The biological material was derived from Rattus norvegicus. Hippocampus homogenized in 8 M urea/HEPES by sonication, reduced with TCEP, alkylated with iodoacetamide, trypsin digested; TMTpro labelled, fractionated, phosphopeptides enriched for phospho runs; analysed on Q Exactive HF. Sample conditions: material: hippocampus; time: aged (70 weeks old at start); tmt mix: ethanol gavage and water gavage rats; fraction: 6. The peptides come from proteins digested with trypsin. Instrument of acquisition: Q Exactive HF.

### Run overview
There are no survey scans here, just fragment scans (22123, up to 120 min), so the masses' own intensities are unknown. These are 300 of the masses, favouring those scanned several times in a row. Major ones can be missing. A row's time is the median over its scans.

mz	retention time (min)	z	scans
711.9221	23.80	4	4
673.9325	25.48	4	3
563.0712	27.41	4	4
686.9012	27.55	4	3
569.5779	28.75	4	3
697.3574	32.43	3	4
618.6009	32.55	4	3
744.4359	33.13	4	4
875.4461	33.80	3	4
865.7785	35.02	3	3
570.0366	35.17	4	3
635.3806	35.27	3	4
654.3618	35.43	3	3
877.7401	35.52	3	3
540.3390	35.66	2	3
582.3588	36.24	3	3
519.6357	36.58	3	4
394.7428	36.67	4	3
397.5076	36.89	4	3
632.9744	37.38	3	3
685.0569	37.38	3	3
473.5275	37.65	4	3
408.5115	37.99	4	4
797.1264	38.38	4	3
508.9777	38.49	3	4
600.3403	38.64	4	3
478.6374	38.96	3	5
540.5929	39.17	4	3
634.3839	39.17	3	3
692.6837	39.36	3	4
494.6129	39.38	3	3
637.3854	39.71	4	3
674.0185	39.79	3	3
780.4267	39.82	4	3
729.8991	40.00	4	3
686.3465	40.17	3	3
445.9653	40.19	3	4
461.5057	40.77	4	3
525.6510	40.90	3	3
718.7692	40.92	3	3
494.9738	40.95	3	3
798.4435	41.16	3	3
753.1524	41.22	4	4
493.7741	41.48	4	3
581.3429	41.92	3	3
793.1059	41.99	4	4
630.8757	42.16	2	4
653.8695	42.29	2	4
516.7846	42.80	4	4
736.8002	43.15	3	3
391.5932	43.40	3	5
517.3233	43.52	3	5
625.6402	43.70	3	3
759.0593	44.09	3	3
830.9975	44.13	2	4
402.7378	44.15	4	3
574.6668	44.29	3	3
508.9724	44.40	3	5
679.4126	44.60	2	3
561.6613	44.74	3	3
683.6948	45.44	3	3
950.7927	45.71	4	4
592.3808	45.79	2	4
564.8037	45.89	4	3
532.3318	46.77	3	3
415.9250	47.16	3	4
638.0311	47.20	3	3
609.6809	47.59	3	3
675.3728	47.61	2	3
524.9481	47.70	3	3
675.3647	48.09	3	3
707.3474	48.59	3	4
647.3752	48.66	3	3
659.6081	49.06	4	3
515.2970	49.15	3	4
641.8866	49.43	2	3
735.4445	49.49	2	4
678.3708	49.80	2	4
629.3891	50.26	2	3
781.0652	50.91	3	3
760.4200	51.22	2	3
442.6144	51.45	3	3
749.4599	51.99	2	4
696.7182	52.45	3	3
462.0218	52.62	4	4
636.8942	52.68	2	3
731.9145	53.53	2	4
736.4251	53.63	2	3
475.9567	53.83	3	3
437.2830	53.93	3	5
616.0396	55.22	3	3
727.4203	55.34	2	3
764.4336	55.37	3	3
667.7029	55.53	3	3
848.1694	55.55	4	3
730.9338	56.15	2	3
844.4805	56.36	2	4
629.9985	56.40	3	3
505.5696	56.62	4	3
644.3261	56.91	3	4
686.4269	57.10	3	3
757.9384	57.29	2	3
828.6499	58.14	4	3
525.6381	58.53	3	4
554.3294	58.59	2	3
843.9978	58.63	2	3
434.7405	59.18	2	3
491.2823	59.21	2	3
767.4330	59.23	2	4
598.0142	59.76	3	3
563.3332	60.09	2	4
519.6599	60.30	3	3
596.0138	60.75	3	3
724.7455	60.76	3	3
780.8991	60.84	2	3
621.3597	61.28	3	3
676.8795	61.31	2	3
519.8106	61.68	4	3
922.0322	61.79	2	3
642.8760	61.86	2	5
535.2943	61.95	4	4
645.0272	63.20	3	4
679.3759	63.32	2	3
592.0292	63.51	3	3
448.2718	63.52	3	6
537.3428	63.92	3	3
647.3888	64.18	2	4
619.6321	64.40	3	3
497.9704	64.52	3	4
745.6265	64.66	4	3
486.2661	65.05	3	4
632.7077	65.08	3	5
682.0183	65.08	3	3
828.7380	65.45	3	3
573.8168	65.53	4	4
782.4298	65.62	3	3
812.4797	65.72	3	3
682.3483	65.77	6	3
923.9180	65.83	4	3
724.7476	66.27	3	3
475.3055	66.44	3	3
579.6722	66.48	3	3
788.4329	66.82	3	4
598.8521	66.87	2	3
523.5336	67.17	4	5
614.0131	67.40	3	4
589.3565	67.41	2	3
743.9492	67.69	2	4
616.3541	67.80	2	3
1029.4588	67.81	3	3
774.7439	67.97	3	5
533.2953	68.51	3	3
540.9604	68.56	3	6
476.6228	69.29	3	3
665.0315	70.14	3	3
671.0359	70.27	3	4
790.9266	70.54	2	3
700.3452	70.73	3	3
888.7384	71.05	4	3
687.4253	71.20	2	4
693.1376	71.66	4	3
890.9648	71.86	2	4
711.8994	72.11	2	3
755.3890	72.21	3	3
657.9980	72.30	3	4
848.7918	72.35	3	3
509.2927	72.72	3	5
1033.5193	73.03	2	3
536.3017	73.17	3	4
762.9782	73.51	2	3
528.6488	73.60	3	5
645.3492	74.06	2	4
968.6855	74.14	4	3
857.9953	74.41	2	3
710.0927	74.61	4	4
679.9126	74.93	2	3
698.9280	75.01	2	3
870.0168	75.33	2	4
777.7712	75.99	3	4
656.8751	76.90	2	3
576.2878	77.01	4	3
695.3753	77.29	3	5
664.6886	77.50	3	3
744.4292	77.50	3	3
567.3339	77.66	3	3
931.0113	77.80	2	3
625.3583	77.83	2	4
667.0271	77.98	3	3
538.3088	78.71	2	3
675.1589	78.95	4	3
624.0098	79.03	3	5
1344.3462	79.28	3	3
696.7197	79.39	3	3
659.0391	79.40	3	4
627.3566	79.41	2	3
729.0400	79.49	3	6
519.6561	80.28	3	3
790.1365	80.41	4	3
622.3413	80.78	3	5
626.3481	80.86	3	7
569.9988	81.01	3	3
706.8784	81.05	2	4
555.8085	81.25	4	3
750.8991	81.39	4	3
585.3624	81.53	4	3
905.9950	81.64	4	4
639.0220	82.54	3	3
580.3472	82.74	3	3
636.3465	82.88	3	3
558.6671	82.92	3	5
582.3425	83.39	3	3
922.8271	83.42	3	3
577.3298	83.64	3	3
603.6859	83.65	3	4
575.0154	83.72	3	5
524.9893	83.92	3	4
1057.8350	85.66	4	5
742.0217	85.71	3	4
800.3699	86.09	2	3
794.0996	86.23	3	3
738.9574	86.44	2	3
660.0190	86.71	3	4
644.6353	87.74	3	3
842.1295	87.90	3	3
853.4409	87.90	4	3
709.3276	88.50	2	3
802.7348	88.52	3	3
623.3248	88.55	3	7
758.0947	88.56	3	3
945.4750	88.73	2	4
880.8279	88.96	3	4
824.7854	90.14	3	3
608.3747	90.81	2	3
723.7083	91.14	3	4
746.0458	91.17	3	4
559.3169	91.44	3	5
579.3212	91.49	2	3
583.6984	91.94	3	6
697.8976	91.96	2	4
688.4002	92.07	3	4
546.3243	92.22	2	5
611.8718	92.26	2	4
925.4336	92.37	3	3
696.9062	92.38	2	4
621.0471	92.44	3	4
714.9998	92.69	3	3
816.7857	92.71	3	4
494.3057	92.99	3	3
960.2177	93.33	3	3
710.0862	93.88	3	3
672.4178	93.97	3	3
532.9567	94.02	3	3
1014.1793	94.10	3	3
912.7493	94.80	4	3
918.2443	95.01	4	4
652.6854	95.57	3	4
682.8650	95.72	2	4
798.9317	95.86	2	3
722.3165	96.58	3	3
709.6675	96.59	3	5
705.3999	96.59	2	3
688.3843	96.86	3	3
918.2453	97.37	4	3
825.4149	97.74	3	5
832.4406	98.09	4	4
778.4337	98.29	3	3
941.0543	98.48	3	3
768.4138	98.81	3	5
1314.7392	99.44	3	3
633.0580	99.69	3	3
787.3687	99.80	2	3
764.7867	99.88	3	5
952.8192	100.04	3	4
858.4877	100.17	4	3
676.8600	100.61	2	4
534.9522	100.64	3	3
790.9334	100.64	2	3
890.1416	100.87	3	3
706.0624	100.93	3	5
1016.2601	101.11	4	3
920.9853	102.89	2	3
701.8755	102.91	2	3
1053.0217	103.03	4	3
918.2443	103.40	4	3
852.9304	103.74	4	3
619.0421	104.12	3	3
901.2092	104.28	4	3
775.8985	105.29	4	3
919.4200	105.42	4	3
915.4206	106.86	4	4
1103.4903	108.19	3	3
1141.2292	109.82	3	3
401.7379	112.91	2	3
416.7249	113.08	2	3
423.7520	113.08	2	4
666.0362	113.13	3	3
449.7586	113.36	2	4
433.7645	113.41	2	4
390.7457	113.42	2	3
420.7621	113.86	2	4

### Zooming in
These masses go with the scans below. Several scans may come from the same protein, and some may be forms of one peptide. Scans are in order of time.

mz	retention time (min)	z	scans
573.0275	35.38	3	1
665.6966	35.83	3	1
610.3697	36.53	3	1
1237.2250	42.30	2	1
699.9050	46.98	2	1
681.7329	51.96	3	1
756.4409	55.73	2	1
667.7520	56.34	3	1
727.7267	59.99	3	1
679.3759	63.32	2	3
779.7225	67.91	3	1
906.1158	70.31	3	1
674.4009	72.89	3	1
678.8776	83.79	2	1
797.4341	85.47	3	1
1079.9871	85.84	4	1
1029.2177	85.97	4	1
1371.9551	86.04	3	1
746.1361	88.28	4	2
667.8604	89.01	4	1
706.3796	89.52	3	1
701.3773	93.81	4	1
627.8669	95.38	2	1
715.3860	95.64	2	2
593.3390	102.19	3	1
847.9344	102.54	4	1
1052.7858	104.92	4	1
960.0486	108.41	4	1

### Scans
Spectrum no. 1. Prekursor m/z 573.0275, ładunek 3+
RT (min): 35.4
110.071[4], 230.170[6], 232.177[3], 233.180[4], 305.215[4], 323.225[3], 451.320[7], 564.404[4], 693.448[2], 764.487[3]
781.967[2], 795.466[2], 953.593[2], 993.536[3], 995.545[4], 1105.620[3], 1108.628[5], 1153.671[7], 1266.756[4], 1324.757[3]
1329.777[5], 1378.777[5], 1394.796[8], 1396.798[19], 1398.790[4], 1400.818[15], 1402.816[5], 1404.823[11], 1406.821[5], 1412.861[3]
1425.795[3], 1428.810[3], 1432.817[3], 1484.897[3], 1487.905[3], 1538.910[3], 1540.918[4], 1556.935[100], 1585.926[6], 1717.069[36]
Fragment annotation: 451.32 (y1+); 564.40 (y2+); 693.45 (y3+); 764.49 (y4+); 953.59 (b3+); 1153.67 (b5+); 1266.76 (b6+); 1717.07 (parent+); 305.22 (intact tag)
Assignment: [TMTpro]-SK[TMTpro]EAEIK[TMTpro], probability 0.90

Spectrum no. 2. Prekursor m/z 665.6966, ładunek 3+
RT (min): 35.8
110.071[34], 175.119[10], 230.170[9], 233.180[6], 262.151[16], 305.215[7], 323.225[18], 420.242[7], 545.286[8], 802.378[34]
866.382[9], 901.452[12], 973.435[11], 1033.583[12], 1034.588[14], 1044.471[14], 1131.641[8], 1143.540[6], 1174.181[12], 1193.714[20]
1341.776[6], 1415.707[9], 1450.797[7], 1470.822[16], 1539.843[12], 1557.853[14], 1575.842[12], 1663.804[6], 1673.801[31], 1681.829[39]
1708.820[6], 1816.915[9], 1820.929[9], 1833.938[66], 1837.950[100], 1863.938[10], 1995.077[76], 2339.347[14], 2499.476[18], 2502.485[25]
Fragment annotation: 175.12 (y1+); 545.29 (y4+); 973.44 (y8+); 1044.47 (y9+); 1143.54 (y10+); 1575.84 (y11+); 420.24 (b1+); 1193.71 (b6+); 1450.80 (b8+); 1995.08 (parent+); 305.22 (intact tag)
Assignment: [TMTpro]-DK[TMTpro]VAGNPC[Carbamidomethyl]PIC[Carbamidomethyl]R, probability 0.99

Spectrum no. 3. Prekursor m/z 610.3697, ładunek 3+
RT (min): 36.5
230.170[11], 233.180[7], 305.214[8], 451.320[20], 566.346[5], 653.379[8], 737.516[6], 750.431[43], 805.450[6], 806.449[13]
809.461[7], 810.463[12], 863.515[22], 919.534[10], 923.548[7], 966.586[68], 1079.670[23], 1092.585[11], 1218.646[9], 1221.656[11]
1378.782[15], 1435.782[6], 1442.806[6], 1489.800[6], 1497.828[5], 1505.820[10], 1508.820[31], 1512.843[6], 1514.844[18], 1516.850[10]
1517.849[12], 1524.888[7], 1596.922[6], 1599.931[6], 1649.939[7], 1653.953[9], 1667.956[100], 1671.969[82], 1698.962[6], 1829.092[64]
Fragment annotation: 451.32 (y1+); 566.35 (y2+); 653.38 (y3+); 750.43 (y4+); 863.52 (y5+); 1092.59 (y8+); 737.52 (b1+); 966.59 (b4+); 1079.67 (b5+); 1378.78 (b8+); 1829.09 (parent+); 305.21 (intact tag)
Assignment: [TMTpro]-K[TMTpro]GGDLPSDK[TMTpro], probability 0.99

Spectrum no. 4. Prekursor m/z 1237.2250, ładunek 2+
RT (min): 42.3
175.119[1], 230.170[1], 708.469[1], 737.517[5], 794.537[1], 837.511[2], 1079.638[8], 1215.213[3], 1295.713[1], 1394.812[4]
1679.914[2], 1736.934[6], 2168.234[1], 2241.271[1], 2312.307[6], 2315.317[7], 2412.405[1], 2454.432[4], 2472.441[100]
Fragment annotation: 175.12 (y1+); 708.47 (y3+); 837.51 (y4+); 1079.64 (y6+); 1295.71 (y8+); 1679.91 (y12+); 1736.93 (y13+); 737.52 (b1+); 794.54 (b2+); 1394.81 (b8+)
Assignment: [TMTpro]-K[TMTpro]GPSTVTDLEETK[TMTpro]R, probability 0.99

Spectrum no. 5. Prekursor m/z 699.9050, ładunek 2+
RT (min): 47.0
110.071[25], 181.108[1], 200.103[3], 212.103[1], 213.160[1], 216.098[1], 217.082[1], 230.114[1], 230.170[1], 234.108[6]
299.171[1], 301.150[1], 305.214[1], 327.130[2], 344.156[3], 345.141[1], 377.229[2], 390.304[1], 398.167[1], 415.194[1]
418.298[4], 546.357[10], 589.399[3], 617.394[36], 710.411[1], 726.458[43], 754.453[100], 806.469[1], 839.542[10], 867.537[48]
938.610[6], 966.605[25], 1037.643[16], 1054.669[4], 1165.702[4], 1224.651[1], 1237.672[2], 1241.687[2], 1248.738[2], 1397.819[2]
Fragment annotation: 234.11 (y2+); 418.30 (b1+); 546.36 (b2+); 617.39 (b3+); 754.45 (b4+); 867.54 (b5+); 966.61 (b6+); 1037.64 (b7+); 1165.70 (b8+); 216.10 (y2-H2O+); 217.08 (y2-NH3+); 344.16 (y3-H2O+); 345.14 (y3-NH3+); 415.19 (y4-H2O+); 1248.74 (b9-H2O+); 390.30 (a1+); 589.40 (a3+); 726.46 (a4+); 839.54 (a5+); 938.61 (a6+); 200.10 (internal-QA); 212.10 (internal-QT-H2O); 213.16 (internal-LV); 230.11 (internal-QT); 299.17 (internal-VAQ); 301.15 (internal-AQT); 110.07 (immonium H); 305.21 (intact tag)
Assignment: [TMTpro]-LQAHLVAQTN, probability 0.99

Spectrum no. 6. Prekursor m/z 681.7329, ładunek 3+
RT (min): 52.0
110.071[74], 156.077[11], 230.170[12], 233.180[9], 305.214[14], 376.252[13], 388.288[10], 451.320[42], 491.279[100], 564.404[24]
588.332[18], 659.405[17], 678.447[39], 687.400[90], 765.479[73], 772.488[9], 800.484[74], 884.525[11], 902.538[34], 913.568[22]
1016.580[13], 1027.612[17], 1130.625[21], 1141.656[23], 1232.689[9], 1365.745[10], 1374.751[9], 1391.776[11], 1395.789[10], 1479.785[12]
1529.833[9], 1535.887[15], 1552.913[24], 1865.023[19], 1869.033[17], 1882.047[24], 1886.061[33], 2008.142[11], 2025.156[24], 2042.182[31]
Fragment annotation: 451.32 (y1+); 564.40 (y2+); 678.45 (y3+); 765.48 (y4+); 902.54 (y5+); 1016.58 (y6+); 1130.63 (y7+); 1552.91 (y11+); 376.25 (b1+); 491.28 (b2+); 588.33 (b3+); 687.40 (b4+); 800.48 (b5+); 913.57 (b6+); 1027.61 (b7+); 1141.66 (b8+); 1365.75 (b10+); 1479.79 (b11+); 884.53 (y5-H2O+); 1535.89 (y11-NH3+); 659.41 (a4+); 772.49 (a5+); 110.07 (immonium H); 305.21 (intact tag)
Assignment: [TMTpro]-ADPVLLNNHSNLK[TMTpro], probability 0.99

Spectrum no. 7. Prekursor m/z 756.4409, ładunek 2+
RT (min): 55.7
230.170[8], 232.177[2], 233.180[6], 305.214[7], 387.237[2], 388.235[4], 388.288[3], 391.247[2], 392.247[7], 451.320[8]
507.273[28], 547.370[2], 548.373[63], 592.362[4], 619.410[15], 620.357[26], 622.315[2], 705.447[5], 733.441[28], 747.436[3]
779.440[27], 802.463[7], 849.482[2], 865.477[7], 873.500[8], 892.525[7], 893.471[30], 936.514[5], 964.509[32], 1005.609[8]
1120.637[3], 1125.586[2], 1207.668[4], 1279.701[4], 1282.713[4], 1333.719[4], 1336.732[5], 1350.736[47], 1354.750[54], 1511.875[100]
Fragment annotation: 451.32 (y1+); 548.37 (y2+); 619.41 (y3+); 779.44 (y4+); 892.53 (y5+); 1005.61 (y6+); 1120.64 (y7+); 392.25 (b1+); 507.27 (b2+); 620.36 (b3+); 733.44 (b4+); 893.47 (b5+); 964.51 (b6+); 592.36 (a3+); 705.45 (a4+); 865.48 (a5+); 936.51 (a6+); 747.44 (parent-H2O++); 1511.88 (parent+); 305.21 (intact tag)
Assignment: [TMTpro]-SDLIC[Carbamidomethyl]APK[TMTpro], probability 0.99

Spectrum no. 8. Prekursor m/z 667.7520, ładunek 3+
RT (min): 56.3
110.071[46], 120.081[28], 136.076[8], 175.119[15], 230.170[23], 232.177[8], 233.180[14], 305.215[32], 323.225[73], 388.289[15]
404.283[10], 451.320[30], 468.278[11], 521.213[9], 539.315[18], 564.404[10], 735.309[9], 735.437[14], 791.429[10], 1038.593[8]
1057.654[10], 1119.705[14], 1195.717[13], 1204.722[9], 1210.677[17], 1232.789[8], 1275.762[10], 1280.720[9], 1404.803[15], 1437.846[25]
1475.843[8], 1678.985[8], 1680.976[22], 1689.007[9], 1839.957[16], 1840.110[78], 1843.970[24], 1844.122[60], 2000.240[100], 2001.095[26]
Fragment annotation: 451.32 (y1+); 564.40 (y2+); 404.28 (b1+); 1195.72 (b5+); 1437.85 (b7+); 305.22 (intact tag)
Assignment: [TMTpro]-VK[TMTpro]ETELELK[TMTpro], probability 0.90

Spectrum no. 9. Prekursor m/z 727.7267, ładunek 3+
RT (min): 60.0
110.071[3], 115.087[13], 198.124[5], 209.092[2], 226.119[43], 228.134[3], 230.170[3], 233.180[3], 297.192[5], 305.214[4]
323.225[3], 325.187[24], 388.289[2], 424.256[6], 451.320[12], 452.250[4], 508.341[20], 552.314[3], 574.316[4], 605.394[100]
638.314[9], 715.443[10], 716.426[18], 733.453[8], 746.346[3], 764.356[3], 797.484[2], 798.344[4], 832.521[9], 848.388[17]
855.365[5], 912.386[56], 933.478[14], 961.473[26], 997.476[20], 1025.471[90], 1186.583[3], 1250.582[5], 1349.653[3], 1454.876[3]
Fragment annotation: 451.32 (y1+); 508.34 (y2+); 605.39 (y3+); 733.45 (y4+); 832.52 (y5+); 452.25 (b1+); 638.31 (b3+); 798.34 (b4+); 855.37 (b5+); 912.39 (b6+); 1025.47 (b7+); 1250.58 (b9+); 1349.65 (b10+); 715.44 (y4-H2O+); 716.43 (y4-NH3+); 574.32 (b3-CH4SO+); 848.39 (b6-CH4SO+); 961.47 (b7-CH4SO+); 1186.58 (b9-CH4SO+); 424.26 (a1+); 997.48 (a7+); 198.12 (internal-PQ-CO); 226.12 (internal-PQ); 228.13 (internal-QV); 325.19 (internal-PQV); 552.31 (internal-PQVVQ); 305.21 (intact tag)
Assignment: [TMTpro]-M[Oxidation]ADC[Carbamidomethyl]GGLPQVVQPGK[TMTpro], probability 0.99

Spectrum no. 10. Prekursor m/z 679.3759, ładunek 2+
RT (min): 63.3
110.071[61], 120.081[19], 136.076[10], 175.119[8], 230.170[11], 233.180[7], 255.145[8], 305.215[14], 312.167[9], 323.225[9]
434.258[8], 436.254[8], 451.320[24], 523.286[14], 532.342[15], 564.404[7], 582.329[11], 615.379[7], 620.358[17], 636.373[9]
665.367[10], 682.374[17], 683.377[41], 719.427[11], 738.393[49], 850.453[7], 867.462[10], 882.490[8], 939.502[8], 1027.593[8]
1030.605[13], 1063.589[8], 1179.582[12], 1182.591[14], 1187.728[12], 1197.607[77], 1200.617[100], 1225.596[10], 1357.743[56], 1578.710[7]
Fragment annotation: 175.12 (y1+); 738.39 (y6+); 620.36 (b3+); 719.43 (b4+); 882.49 (b5+); 255.15 (y2-NH3+); 312.17 (y3-NH3+); 1357.74 (parent+); 120.08 (immonium F); 136.08 (immonium Y); 305.22 (intact tag)
Assignment: [TMTpro]-TVDVYFGPR, probability 0.99

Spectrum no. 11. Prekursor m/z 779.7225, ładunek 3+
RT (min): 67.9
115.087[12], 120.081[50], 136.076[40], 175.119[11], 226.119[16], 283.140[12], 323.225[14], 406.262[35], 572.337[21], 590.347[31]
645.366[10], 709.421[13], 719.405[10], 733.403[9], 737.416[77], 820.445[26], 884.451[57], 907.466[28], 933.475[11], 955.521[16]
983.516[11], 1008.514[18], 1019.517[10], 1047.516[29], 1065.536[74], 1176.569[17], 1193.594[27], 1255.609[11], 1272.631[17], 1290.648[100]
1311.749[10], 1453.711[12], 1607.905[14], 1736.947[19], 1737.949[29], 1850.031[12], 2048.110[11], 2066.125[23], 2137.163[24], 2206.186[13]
Fragment annotation: 175.12 (y1+); 733.40 (y6+); 907.47 (y8+); 1008.51 (y9+); 1065.54 (y10+); 1193.59 (y11+); 1290.65 (y12+); 1453.71 (y13+); 406.26 (b1+); 590.35 (b3+); 737.42 (b4+); 884.45 (b5+); 1047.52 (b6+); 1272.63 (b8+); 1176.57 (y11-NH3+); 572.34 (b3-H2O+); 719.41 (b4-H2O+); 983.52 (b6-CH4SO+); 1255.61 (b8-NH3+); 709.42 (a4+); 1019.52 (a6+); 226.12 (internal-PQ); 283.14 (internal-PQG); 120.08 (immonium F); 136.08 (immonium Y)
Assignment: [TMTpro]-TPSFM[Oxidation]YPQGTSSSQMVLR, probability 0.99

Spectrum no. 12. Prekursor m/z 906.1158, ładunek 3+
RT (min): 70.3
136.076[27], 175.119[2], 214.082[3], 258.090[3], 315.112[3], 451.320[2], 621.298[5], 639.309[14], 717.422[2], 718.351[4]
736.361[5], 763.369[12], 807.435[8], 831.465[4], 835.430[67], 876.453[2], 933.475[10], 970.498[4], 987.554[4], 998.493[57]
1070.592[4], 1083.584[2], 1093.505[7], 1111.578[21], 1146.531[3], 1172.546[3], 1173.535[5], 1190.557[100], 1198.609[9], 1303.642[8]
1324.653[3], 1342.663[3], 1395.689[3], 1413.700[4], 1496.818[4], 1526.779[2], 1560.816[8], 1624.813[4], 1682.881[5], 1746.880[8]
Fragment annotation: 175.12 (y1+); 763.37 (y7+); 876.45 (y8+); 933.48 (y9+); 1093.51 (y10+); 1190.56 (y11+); 1303.64 (y12+); 639.31 (b3+); 736.36 (b4+); 835.43 (b5+); 998.49 (b6+); 1111.58 (b7+); 1198.61 (b8+); 1342.66 (b10+); 1413.70 (b11+); 1526.78 (b12+); 1172.55 (y11-H2O+); 1173.54 (y11-NH3+); 621.30 (b3-H2O+); 718.35 (b4-H2O+); 1324.65 (b10-H2O+); 1395.69 (b11-H2O+); 807.44 (a5+); 970.50 (a6+); 1083.58 (a7+); 258.09 (internal-PC[Carbamidomethyl]); 315.11 (internal-PC[Carbamidomethyl]G); 136.08 (immonium Y)
Assignment: [TMTpro]-SC[Carbamidomethyl]SPVYLSGSAIPC[Carbamidomethyl]GIGTNTSQR, probability 0.99

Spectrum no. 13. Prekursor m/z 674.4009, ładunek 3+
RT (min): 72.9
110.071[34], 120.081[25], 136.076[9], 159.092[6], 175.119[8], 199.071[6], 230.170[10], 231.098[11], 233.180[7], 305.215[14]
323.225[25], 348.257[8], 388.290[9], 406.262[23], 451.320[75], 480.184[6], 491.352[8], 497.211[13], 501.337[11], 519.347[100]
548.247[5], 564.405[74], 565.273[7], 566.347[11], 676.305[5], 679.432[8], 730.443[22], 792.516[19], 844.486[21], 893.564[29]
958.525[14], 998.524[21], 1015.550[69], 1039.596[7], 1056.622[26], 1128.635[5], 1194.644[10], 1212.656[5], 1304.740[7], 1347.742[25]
Fragment annotation: 451.32 (y1+); 564.41 (y2+); 792.52 (y4+); 893.56 (y5+); 406.26 (b1+); 519.35 (b2+); 730.44 (b4+); 844.49 (b5+); 958.53 (b6+); 1015.55 (b7+); 1128.64 (b8+); 501.34 (b2-H2O+); 998.52 (b7-NH3+); 1212.66 (b9-NH3+); 491.35 (a2+); 231.10 (internal-TE); 497.21 (internal-PNNNG); 305.22 (intact tag)
Assignment: [TMTpro]-TIPNNNGLTEVLK[TMTpro], probability 0.99

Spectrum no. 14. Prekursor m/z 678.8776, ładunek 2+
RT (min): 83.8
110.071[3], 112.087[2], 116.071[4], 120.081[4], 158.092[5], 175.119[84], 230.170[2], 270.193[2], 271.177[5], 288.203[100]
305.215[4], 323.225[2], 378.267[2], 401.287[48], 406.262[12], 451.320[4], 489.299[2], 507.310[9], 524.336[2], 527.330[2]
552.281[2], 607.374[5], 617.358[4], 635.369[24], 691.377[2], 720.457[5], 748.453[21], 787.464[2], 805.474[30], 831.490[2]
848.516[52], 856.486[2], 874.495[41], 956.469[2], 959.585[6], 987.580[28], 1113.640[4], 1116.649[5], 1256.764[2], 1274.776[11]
Fragment annotation: 175.12 (y1+); 288.20 (y2+); 401.29 (y3+); 552.28 (y4+); 406.26 (b1+); 507.31 (b2+); 635.37 (b3+); 748.45 (b4+); 805.47 (b5+); 956.47 (b6+); 158.09 (y1-NH3+); 270.19 (y2-H2O+); 271.18 (y2-NH3+); 489.30 (b2-H2O+); 617.36 (b3-H2O+); 787.46 (b5-H2O+); 378.27 (a1+); 607.37 (a3+); 720.46 (a4+); 112.09 (immonium R-NH3); 305.22 (intact tag)
Assignment: [TMTpro]-TTQIGC[Trioxidation]LLR, probability 0.90

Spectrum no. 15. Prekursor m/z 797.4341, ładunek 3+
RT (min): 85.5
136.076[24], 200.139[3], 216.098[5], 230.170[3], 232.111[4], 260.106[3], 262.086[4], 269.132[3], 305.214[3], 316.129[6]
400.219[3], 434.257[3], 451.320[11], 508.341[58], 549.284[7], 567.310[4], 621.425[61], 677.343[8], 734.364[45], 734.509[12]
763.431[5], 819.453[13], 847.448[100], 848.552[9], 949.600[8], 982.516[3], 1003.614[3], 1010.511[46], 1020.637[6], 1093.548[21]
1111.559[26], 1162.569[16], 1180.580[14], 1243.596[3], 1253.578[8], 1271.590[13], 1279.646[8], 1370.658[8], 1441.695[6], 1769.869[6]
Fragment annotation: 451.32 (y1+); 508.34 (y2+); 621.43 (y3+); 734.51 (y4+); 848.55 (y5+); 949.60 (y6+); 1020.64 (y7+); 434.26 (b1+); 549.28 (b2+); 677.34 (b3+); 734.36 (b4+); 847.45 (b5+); 1010.51 (b6+); 1111.56 (b7+); 1271.59 (b8+); 1370.66 (b9+); 1441.70 (b10+); 1769.87 (b13+); 1003.61 (y7-NH3+); 1093.55 (b7-H2O+); 1253.58 (b8-H2O+); 819.45 (a5+); 982.52 (a6+); 1243.60 (a8+); 216.10 (internal-TN); 232.11 (internal-C[Carbamidomethyl]V-CO); 260.11 (internal-C[Carbamidomethyl]V); 262.09 (internal-TC[Carbamidomethyl]); 400.22 (internal-ATNI); 136.08 (immonium Y); 305.21 (intact tag)
Assignment: [TMTpro]-EDQGIYTC[Carbamidomethyl]VATNILGK[TMTpro], probability 0.99

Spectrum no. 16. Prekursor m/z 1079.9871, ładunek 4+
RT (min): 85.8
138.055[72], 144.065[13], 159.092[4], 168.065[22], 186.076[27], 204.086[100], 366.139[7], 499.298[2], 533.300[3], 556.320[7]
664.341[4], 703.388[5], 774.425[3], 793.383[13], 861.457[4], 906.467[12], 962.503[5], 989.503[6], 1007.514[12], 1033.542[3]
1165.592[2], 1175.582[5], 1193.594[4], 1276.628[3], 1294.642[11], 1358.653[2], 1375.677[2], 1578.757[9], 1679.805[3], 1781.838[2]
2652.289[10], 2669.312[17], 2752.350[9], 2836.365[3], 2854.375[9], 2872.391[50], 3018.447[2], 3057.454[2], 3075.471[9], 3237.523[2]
Fragment annotation: 499.30 (y4+); 556.32 (y5+); 703.39 (y6+); 774.43 (y7+); 861.46 (y8+); 962.50 (y9+); 1033.54 (y10+); 1375.68 (y13+); 533.30 (b2+); 664.34 (b3+); 793.38 (b4+); 906.47 (b5+); 1007.51 (b6+); 1193.59 (b7+); 1294.64 (b8+); 1358.65 (y13-NH3+); 989.50 (b6-H2O+); 1175.58 (b7-H2O+); 1276.63 (b8-H2O+); 1165.59 (a7+); 138.06 (ox HexNAc fragment); 144.07 (ox HexNAc fragment); 168.07 (ox HexNAc-2H2O); 186.08 (ox HexNAc-H2O); 204.09 (ox HexNAc); 366.14 (ox HexHexNAc); 2669.31 (Y0+); 2872.39 (Y1+); 3018.45 (Y1+Fuc+); 3075.47 (Y2+); 3237.52 (Y3+); 159.09 (immonium W)
Assignment: [TMTpro]-NNMEITWTPMN[Glycan:HexNAc5Hex3Fuc1]ATSAFGPNLR, probability 0.90

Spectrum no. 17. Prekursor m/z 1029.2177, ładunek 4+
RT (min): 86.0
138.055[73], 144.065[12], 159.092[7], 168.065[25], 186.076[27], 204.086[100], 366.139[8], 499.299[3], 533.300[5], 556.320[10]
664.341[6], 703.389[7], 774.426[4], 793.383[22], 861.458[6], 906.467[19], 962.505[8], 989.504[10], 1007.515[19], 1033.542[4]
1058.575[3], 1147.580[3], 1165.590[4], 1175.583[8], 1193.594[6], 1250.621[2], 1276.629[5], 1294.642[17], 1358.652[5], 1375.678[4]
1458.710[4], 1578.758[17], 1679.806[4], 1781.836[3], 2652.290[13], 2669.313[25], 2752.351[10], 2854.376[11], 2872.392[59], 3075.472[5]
Fragment annotation: 499.30 (y4+); 556.32 (y5+); 703.39 (y6+); 774.43 (y7+); 861.46 (y8+); 962.51 (y9+); 1033.54 (y10+); 1147.58 (y11+); 1375.68 (y13+); 533.30 (b2+); 664.34 (b3+); 793.38 (b4+); 906.47 (b5+); 1007.52 (b6+); 1193.59 (b7+); 1294.64 (b8+); 1358.65 (y13-NH3+); 1458.71 (y14-H2O+); 989.50 (b6-H2O+); 1175.58 (b7-H2O+); 1276.63 (b8-H2O+); 138.06 (ox HexNAc fragment); 144.07 (ox HexNAc fragment); 168.07 (ox HexNAc-2H2O); 186.08 (ox HexNAc-H2O); 204.09 (ox HexNAc); 366.14 (ox HexHexNAc); 2669.31 (Y0+); 2872.39 (Y1+); 3075.47 (Y2+); 159.09 (immonium W)
Assignment: [TMTpro]-NNMEITWTPMN[Glycan:HexNAc4Hex3Fuc1]ATSAFGPNLR, probability 0.90

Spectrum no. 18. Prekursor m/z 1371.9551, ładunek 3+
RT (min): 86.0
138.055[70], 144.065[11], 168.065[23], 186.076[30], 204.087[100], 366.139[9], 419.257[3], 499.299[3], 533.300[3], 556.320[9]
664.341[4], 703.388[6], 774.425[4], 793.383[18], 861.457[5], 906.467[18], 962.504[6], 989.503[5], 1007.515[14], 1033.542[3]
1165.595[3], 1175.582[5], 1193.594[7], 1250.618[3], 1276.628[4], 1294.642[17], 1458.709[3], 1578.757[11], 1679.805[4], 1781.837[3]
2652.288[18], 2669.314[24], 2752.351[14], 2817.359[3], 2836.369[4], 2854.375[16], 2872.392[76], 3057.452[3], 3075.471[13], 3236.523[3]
Fragment annotation: 499.30 (y4+); 556.32 (y5+); 703.39 (y6+); 774.43 (y7+); 861.46 (y8+); 962.50 (y9+); 1033.54 (y10+); 419.26 (b1+); 533.30 (b2+); 664.34 (b3+); 793.38 (b4+); 906.47 (b5+); 1007.52 (b6+); 1193.59 (b7+); 1294.64 (b8+); 1458.71 (y14-H2O+); 989.50 (b6-H2O+); 1175.58 (b7-H2O+); 1276.63 (b8-H2O+); 1165.60 (a7+); 138.06 (ox HexNAc fragment); 144.07 (ox HexNAc fragment); 168.07 (ox HexNAc-2H2O); 186.08 (ox HexNAc-H2O); 204.09 (ox HexNAc); 366.14 (ox HexHexNAc); 2669.31 (Y0+); 2872.39 (Y1+); 3075.47 (Y2+)
Assignment: [TMTpro]-NNMEITWTPMNATSAFGPNLR with an N-glycan of about 1445 Da, composition not settled, probability 0.90

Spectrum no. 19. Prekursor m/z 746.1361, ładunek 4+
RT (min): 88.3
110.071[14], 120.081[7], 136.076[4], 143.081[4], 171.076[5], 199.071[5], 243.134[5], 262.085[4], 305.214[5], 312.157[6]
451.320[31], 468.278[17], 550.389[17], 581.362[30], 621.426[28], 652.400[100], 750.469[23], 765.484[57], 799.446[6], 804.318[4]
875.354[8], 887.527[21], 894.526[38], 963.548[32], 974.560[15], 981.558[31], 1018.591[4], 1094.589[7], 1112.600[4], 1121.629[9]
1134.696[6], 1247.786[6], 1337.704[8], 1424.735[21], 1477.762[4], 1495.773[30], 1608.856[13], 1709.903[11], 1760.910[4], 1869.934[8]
Fragment annotation: 451.32 (y1+); 550.39 (y2+); 621.43 (y3+); 750.47 (y4+); 887.53 (y5+); 974.56 (y6+); 1121.63 (y7+); 1337.70 (y9+); 1424.74 (y10+); 1495.77 (y11+); 1608.86 (y12+); 1709.90 (y13+); 1869.93 (y14+); 468.28 (b1+); 581.36 (b2+); 652.40 (b3+); 765.48 (b4+); 894.53 (b5+); 981.56 (b6+); 1112.60 (b7+); 1477.76 (y11-H2O+); 963.55 (b6-H2O+); 1094.59 (b7-H2O+); 243.13 (internal-LE); 262.09 (internal-C[Carbamidomethyl]T); 110.07 (immonium H); 120.08 (immonium F); 136.08 (immonium Y); 305.21 (intact tag)
Assignment: [TMTpro]-YLALESMC[Carbamidomethyl]TLASSEFSHEAVK[TMTpro], probability 0.99

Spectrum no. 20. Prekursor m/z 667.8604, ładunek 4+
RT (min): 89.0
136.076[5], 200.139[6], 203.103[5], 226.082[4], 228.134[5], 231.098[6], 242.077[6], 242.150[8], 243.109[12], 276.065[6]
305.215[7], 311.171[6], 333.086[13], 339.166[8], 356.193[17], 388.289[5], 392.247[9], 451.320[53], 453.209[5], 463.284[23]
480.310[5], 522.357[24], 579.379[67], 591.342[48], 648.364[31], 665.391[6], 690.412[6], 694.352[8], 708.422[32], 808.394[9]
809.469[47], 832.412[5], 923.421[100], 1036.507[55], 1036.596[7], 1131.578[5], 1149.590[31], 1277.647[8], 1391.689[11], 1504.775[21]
Fragment annotation: 451.32 (y1+); 522.36 (y2+); 579.38 (y3+); 708.42 (y4+); 809.47 (y5+); 1036.60 (y7+); 392.25 (b1+); 463.28 (b2+); 591.34 (b3+); 648.36 (b4+); 808.39 (b5+); 923.42 (b6+); 1036.51 (b7+); 1149.59 (b8+); 1277.65 (b9+); 1391.69 (b10+); 1504.78 (b11+); 690.41 (y4-H2O+); 1131.58 (b8-H2O+); 200.14 (internal-NL-CO); 203.10 (internal-TE-CO); 228.13 (internal-NL); 231.10 (internal-TE); 242.15 (internal-LQ); 243.11 (internal-QN); 276.07 (internal-C[Carbamidomethyl]D); 333.09 (internal-GC[Carbamidomethyl]D); 356.19 (internal-LQN); 305.22 (intact tag)
Assignment: [TMTpro]-SAQGC[Carbamidomethyl]DLLQNLQNITEGAK[TMTpro], probability 0.99

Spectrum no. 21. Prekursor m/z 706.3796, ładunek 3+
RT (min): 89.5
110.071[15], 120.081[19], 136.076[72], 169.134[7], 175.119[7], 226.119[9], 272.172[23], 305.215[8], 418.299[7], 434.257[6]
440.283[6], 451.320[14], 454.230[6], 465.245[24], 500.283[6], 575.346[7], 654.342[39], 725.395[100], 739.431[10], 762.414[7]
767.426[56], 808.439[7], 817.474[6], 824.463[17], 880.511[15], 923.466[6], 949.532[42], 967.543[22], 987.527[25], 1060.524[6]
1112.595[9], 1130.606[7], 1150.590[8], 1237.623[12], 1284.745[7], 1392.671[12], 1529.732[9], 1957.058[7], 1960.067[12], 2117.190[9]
Fragment annotation: 175.12 (y1+); 272.17 (y2+); 500.28 (y4+); 725.40 (y6+); 824.46 (y7+); 987.53 (y8+); 1150.59 (y9+); 1237.62 (y10+); 434.26 (b1+); 654.34 (b3+); 767.43 (b4+); 880.51 (b5+); 967.54 (b6+); 1130.61 (b7+); 949.53 (b6-H2O+); 1112.60 (b7-H2O+); 739.43 (a4+); 226.12 (internal-PQ); 454.23 (internal-PQVE); 136.08 (immonium Y); 305.22 (intact tag)
Assignment: [TMTpro]-EYGLLSYYVPQVEPR, probability 0.99

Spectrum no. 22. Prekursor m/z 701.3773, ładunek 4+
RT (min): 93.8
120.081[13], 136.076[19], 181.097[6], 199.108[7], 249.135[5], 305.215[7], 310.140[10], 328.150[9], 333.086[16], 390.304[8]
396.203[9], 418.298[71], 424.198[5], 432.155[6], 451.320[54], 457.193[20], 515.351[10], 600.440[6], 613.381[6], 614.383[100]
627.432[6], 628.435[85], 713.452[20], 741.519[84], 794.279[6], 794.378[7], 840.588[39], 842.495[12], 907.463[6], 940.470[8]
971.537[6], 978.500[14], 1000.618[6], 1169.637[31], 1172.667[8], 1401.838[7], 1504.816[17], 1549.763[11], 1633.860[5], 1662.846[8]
Fragment annotation: 451.32 (y1+); 614.38 (y2+); 713.45 (y3+); 842.50 (y4+); 971.54 (y5+); 1169.64 (y7+); 418.30 (b1+); 515.35 (b2+); 628.44 (b3+); 741.52 (b4+); 840.59 (b5+); 1000.62 (b6+); 1172.67 (b8+); 1504.82 (b11+); 1633.86 (b12+); 390.30 (a1+); 600.44 (a3+); 181.10 (internal-PT-H2O); 199.11 (internal-PT); 310.14 (internal-EPT-H2O); 328.15 (internal-EPT); 333.09 (internal-C[Carbamidomethyl]GD); 432.16 (internal-VC[Carbamidomethyl]GD); 457.19 (internal-EPTE); 120.08 (immonium F); 136.08 (immonium Y); 305.22 (intact tag)
Assignment: [TMTpro]-IPLIVC[Carbamidomethyl]GDFNAEPTEEVYK[TMTpro], probability 0.99

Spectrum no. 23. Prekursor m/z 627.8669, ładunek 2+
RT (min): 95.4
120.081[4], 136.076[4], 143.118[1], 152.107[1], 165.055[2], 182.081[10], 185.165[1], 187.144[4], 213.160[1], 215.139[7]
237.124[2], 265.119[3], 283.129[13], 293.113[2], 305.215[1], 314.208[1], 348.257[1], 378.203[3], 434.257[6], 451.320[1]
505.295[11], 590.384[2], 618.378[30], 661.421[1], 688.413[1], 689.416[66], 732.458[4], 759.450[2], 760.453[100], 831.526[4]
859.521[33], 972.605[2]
Fragment annotation: 182.08 (y1+); 283.13 (y2+); 434.26 (b1+); 505.30 (b2+); 618.38 (b3+); 689.42 (b4+); 760.45 (b5+); 859.52 (b6+); 972.61 (b7+); 265.12 (y2-H2O+); 378.20 (y3-H2O+); 590.38 (a3+); 661.42 (a4+); 732.46 (a5+); 831.53 (a6+); 185.17 (internal-VL-CO); 187.14 (internal-LT-CO); 213.16 (internal-VL); 215.14 (internal-LT); 314.21 (internal-VLT); 136.08 (immonium Y); 305.22 (intact tag)
Assignment: [TMTpro]-EALAAVLTY, probability 0.99

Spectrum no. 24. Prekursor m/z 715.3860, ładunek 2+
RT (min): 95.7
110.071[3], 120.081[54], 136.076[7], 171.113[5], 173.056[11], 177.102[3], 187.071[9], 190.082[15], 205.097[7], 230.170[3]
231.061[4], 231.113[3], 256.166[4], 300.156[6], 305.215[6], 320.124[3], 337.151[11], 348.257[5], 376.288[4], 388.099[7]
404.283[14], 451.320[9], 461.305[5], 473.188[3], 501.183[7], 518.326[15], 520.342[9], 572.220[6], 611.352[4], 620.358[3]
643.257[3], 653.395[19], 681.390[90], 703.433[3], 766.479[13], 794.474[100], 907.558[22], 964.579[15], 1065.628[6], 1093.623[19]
Fragment annotation: 190.08 (y2+); 337.15 (y3+); 404.28 (b1+); 461.31 (b2+); 518.33 (b3+); 681.39 (b4+); 794.47 (b5+); 907.56 (b6+); 964.58 (b7+); 1093.62 (b8+); 173.06 (y2-NH3+); 320.12 (y3-NH3+); 376.29 (a1+); 653.40 (a4+); 766.48 (a5+); 1065.63 (a8+); 171.11 (internal-LG); 177.10 (internal-FG-CO); 187.07 (internal-GE); 205.10 (internal-FG); 300.16 (internal-LGE); 120.08 (immonium F); 136.08 (immonium Y); 305.22 (intact tag)
Assignment: [TMTpro]-VGGYILGEFGN, probability 0.99

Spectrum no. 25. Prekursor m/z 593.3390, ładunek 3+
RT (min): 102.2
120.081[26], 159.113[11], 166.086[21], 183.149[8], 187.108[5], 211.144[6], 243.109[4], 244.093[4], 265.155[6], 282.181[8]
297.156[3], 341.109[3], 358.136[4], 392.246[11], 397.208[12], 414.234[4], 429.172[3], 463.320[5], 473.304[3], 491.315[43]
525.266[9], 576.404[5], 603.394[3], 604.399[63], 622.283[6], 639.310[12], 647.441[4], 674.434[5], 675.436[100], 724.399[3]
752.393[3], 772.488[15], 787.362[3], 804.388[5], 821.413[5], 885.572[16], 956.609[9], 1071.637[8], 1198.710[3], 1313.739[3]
Fragment annotation: 166.09 (y1+); 265.16 (y2+); 392.25 (b1+); 491.32 (b2+); 604.40 (b3+); 675.44 (b4+); 772.49 (b5+); 885.57 (b6+); 956.61 (b7+); 1071.64 (b8+); 1313.74 (b10+); 804.39 (y7-H2O+); 473.30 (b2-H2O+); 463.32 (a2+); 576.40 (a3+); 647.44 (a4+); 159.11 (internal-SV-CO); 183.15 (internal-PL-CO); 187.11 (internal-SV); 211.14 (internal-PL); 243.11 (internal-QN); 244.09 (internal-DQ); 282.18 (internal-IAP); 358.14 (internal-DQN); 397.21 (internal-PLAD); 414.23 (internal-NISV); 429.17 (internal-ADQN); 525.27 (internal-PLADQ); 639.31 (internal-PLADQN); 120.08 (immonium F)
Assignment: [TMTpro]-SVIAPLADQNISVF, probability 0.99

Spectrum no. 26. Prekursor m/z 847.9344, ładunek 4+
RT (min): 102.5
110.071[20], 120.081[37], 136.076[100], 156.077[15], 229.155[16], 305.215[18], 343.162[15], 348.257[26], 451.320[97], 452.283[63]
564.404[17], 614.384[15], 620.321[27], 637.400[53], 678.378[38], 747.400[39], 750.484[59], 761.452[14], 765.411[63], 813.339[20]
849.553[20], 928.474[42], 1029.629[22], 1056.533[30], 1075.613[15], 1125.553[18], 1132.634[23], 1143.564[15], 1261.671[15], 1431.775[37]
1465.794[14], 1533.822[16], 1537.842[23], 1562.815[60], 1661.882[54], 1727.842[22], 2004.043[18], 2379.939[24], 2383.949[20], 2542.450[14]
Fragment annotation: 451.32 (y1+); 637.40 (y2+); 750.48 (y3+); 849.55 (y4+); 1261.67 (y7+); 1431.78 (y9+); 1562.82 (y10+); 1661.88 (y11+); 2004.04 (y14+); 452.28 (b1+); 678.38 (b3+); 765.41 (b4+); 928.47 (b5+); 1056.53 (b6+); 1143.56 (b7+); 1727.84 (b12+); 747.40 (b4-H2O+); 1125.55 (b7-H2O+); 343.16 (internal-LDN); 110.07 (immonium H); 120.08 (immonium F); 136.08 (immonium Y); 305.22 (intact tag)
Assignment: [TMTpro]-FPESYQSELDNLVMGLC[Carbamidomethyl]DHVIWK[TMTpro], probability 0.99

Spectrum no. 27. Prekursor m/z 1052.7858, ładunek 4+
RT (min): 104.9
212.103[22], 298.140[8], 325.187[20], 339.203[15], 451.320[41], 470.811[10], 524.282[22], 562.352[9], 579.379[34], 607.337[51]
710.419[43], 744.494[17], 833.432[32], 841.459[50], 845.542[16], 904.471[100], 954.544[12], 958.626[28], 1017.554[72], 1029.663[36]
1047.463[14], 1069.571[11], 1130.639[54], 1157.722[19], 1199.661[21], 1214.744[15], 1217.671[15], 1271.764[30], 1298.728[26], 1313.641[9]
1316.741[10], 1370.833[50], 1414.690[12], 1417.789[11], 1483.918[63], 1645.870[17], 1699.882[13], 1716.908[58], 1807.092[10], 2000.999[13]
Fragment annotation: 451.32 (y1+); 579.38 (y2+); 710.42 (y3+); 841.46 (y4+); 954.54 (y5+); 1069.57 (y6+); 1313.64 (y8+); 1414.69 (y9+); 2001.00 (y14+); 607.34 (b3+); 833.43 (b5+); 904.47 (b6+); 1017.55 (b7+); 1130.64 (b8+); 1217.67 (b9+); 1316.74 (b10+); 1417.79 (b11+); 1645.87 (b13+); 1716.91 (b14+); 562.35 (y2-NH3+); 1199.66 (b9-H2O+); 1298.73 (b10-H2O+); 1699.88 (b14-NH3+); 298.14 (internal-PEA); 339.20 (internal-PLQ)
Assignment: [TMTpro]-SSQPEALLSVTNNALC[Carbamidomethyl]FAPLQTFTDEDIMMQK[TMTpro], probability 0.99

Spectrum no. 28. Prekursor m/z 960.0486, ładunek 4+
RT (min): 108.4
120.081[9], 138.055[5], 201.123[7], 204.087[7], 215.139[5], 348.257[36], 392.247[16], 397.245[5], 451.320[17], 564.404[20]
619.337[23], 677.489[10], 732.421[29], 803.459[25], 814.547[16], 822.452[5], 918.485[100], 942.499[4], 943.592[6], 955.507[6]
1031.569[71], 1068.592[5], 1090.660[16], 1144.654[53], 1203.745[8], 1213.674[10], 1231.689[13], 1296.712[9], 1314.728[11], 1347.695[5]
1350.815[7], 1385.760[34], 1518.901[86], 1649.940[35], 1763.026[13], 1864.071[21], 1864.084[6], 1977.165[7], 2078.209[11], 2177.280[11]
Fragment annotation: 451.32 (y1+); 564.40 (y2+); 677.49 (y3+); 814.55 (y4+); 943.59 (y5+); 1090.66 (y6+); 1203.75 (y7+); 1350.82 (y8+); 1518.90 (y10+); 1649.94 (y11+); 1763.03 (y12+); 1864.07 (y13+); 1977.17 (y14+); 2078.21 (y15+); 2177.28 (y16+); 619.34 (b3+); 732.42 (b4+); 803.46 (b5+); 918.49 (b6+); 1031.57 (b7+); 1144.65 (b8+); 1231.69 (b9+); 1213.67 (b9-H2O+); 1314.73 (b10-H2O+); 1385.76 (b11-H2O+); 392.25 (a1+); 201.12 (internal-LS); 215.14 (internal-TI); 120.08 (immonium F)
Assignment: [TMTpro]-DAQIADILSTAGTVVTITIMPAFIFEHIIK[TMTpro], probability 0.99

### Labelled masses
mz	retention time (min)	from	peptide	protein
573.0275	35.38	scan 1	[TMTpro]-SK[TMTpro]EAEIK[TMTpro]	Ap2a2
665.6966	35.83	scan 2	[TMTpro]-DK[TMTpro]VAGNPC[Carbamidomethyl]PIC[Carbamidomethyl]R	Mrps18b
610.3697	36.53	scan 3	[TMTpro]-K[TMTpro]GGDLPSDK[TMTpro]	Nfasc
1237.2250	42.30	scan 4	[TMTpro]-K[TMTpro]GPSTVTDLEETK[TMTpro]R	Ap2a2
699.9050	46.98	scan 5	[TMTpro]-LQAHLVAQTN	Bin1
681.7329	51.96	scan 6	[TMTpro]-ADPVLLNNHSNLK[TMTpro]	Cend1
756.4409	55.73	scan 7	[TMTpro]-SDLIC[Carbamidomethyl]APK[TMTpro]	Coro1c
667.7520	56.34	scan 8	[TMTpro]-VK[TMTpro]ETELELK[TMTpro]	Septin8
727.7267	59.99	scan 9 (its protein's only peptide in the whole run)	[TMTpro]-M[Oxidation]ADC[Carbamidomethyl]GGLPQVVQPGK[TMTpro]	Ndrg3 (rests on one peptide)
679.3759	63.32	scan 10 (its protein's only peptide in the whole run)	[TMTpro]-TVDVYFGPR	Kirrel3 (rests on one peptide)
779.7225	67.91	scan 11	[TMTpro]-TPSFM[Oxidation]YPQGTSSSQMVLR	Nfasc
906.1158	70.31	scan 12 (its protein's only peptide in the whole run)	[TMTpro]-SC[Carbamidomethyl]SPVYLSGSAIPC[Carbamidomethyl]GIGTNTSQR	Cfap418 (rests on one peptide)
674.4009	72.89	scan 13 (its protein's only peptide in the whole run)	[TMTpro]-TIPNNNGLTEVLK[TMTpro]	Peak1 (rests on one peptide)
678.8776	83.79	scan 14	[TMTpro]-TTQIGC[Trioxidation]LLR	Ap2a2
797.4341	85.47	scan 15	[TMTpro]-EDQGIYTC[Carbamidomethyl]VATNILGK[TMTpro]	Nfasc
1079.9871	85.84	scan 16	[TMTpro]-NNMEITWTPMN[Glycan:HexNAc5Hex3Fuc1]ATSAFGPNLR	Nfasc
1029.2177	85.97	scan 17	[TMTpro]-NNMEITWTPMN[Glycan:HexNAc4Hex3Fuc1]ATSAFGPNLR	Nfasc
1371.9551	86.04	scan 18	[TMTpro]-NNMEITWTPMNATSAFGPNLR plus an N-glycan near 1445 Da; its composition is open	Nfasc
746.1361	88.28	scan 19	[TMTpro]-YLALESMC[Carbamidomethyl]TLASSEFSHEAVK[TMTpro]	Ap2a2
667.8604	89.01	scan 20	[TMTpro]-SAQGC[Carbamidomethyl]DLLQNLQNITEGAK[TMTpro]	Noct
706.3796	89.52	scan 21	[TMTpro]-EYGLLSYYVPQVEPR	Mrps18b
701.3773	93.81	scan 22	[TMTpro]-IPLIVC[Carbamidomethyl]GDFNAEPTEEVYK[TMTpro]	Noct
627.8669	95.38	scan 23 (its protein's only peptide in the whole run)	[TMTpro]-EALAAVLTY	Sec31a (rests on one peptide)
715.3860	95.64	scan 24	[TMTpro]-VGGYILGEFGN	Ap2a2
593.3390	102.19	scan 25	[TMTpro]-SVIAPLADQNISVF	Castor2
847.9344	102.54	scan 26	[TMTpro]-FPESYQSELDNLVMGLC[Carbamidomethyl]DHVIWK[TMTpro]	Dock10
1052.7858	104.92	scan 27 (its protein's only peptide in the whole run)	[TMTpro]-SSQPEALLSVTNNALC[Carbamidomethyl]FAPLQTFTDEDIMMQK[TMTpro]	Acadsb (rests on one peptide)
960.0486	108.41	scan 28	[TMTpro]-DAQIADILSTAGTVVTITIMPAFIFEHIIK[TMTpro]	Sdcbp

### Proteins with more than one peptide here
- Scans 1, 4, 14, 19 and 24: 5 peptides of AP-2 complex subunit alpha-2 (Ap2a2, P18484). These scans cover residues 25-31, 346-366, 498-508, 619-632 and 897-905 of its 938 residues.
- Scans 2 and 21: 2 peptides of Small ribosomal subunit protein mS40 (Mrps18b, F6Q5K7). These scans cover residues 99-110 and 160-174 of its 257 residues.
- Scans 3, 11, 15, 16, 17 and 18: 4 peptides of Neurofascin (Nfasc, P97685). These scans cover residues 243-260, 283-291, 494-509 and 742-762 of its 1240 residues.
- Scans 20 and 22: 2 peptides of Nocturnin (Noct, Q9ET55). These scans cover residues 295-332 of its 428 residues.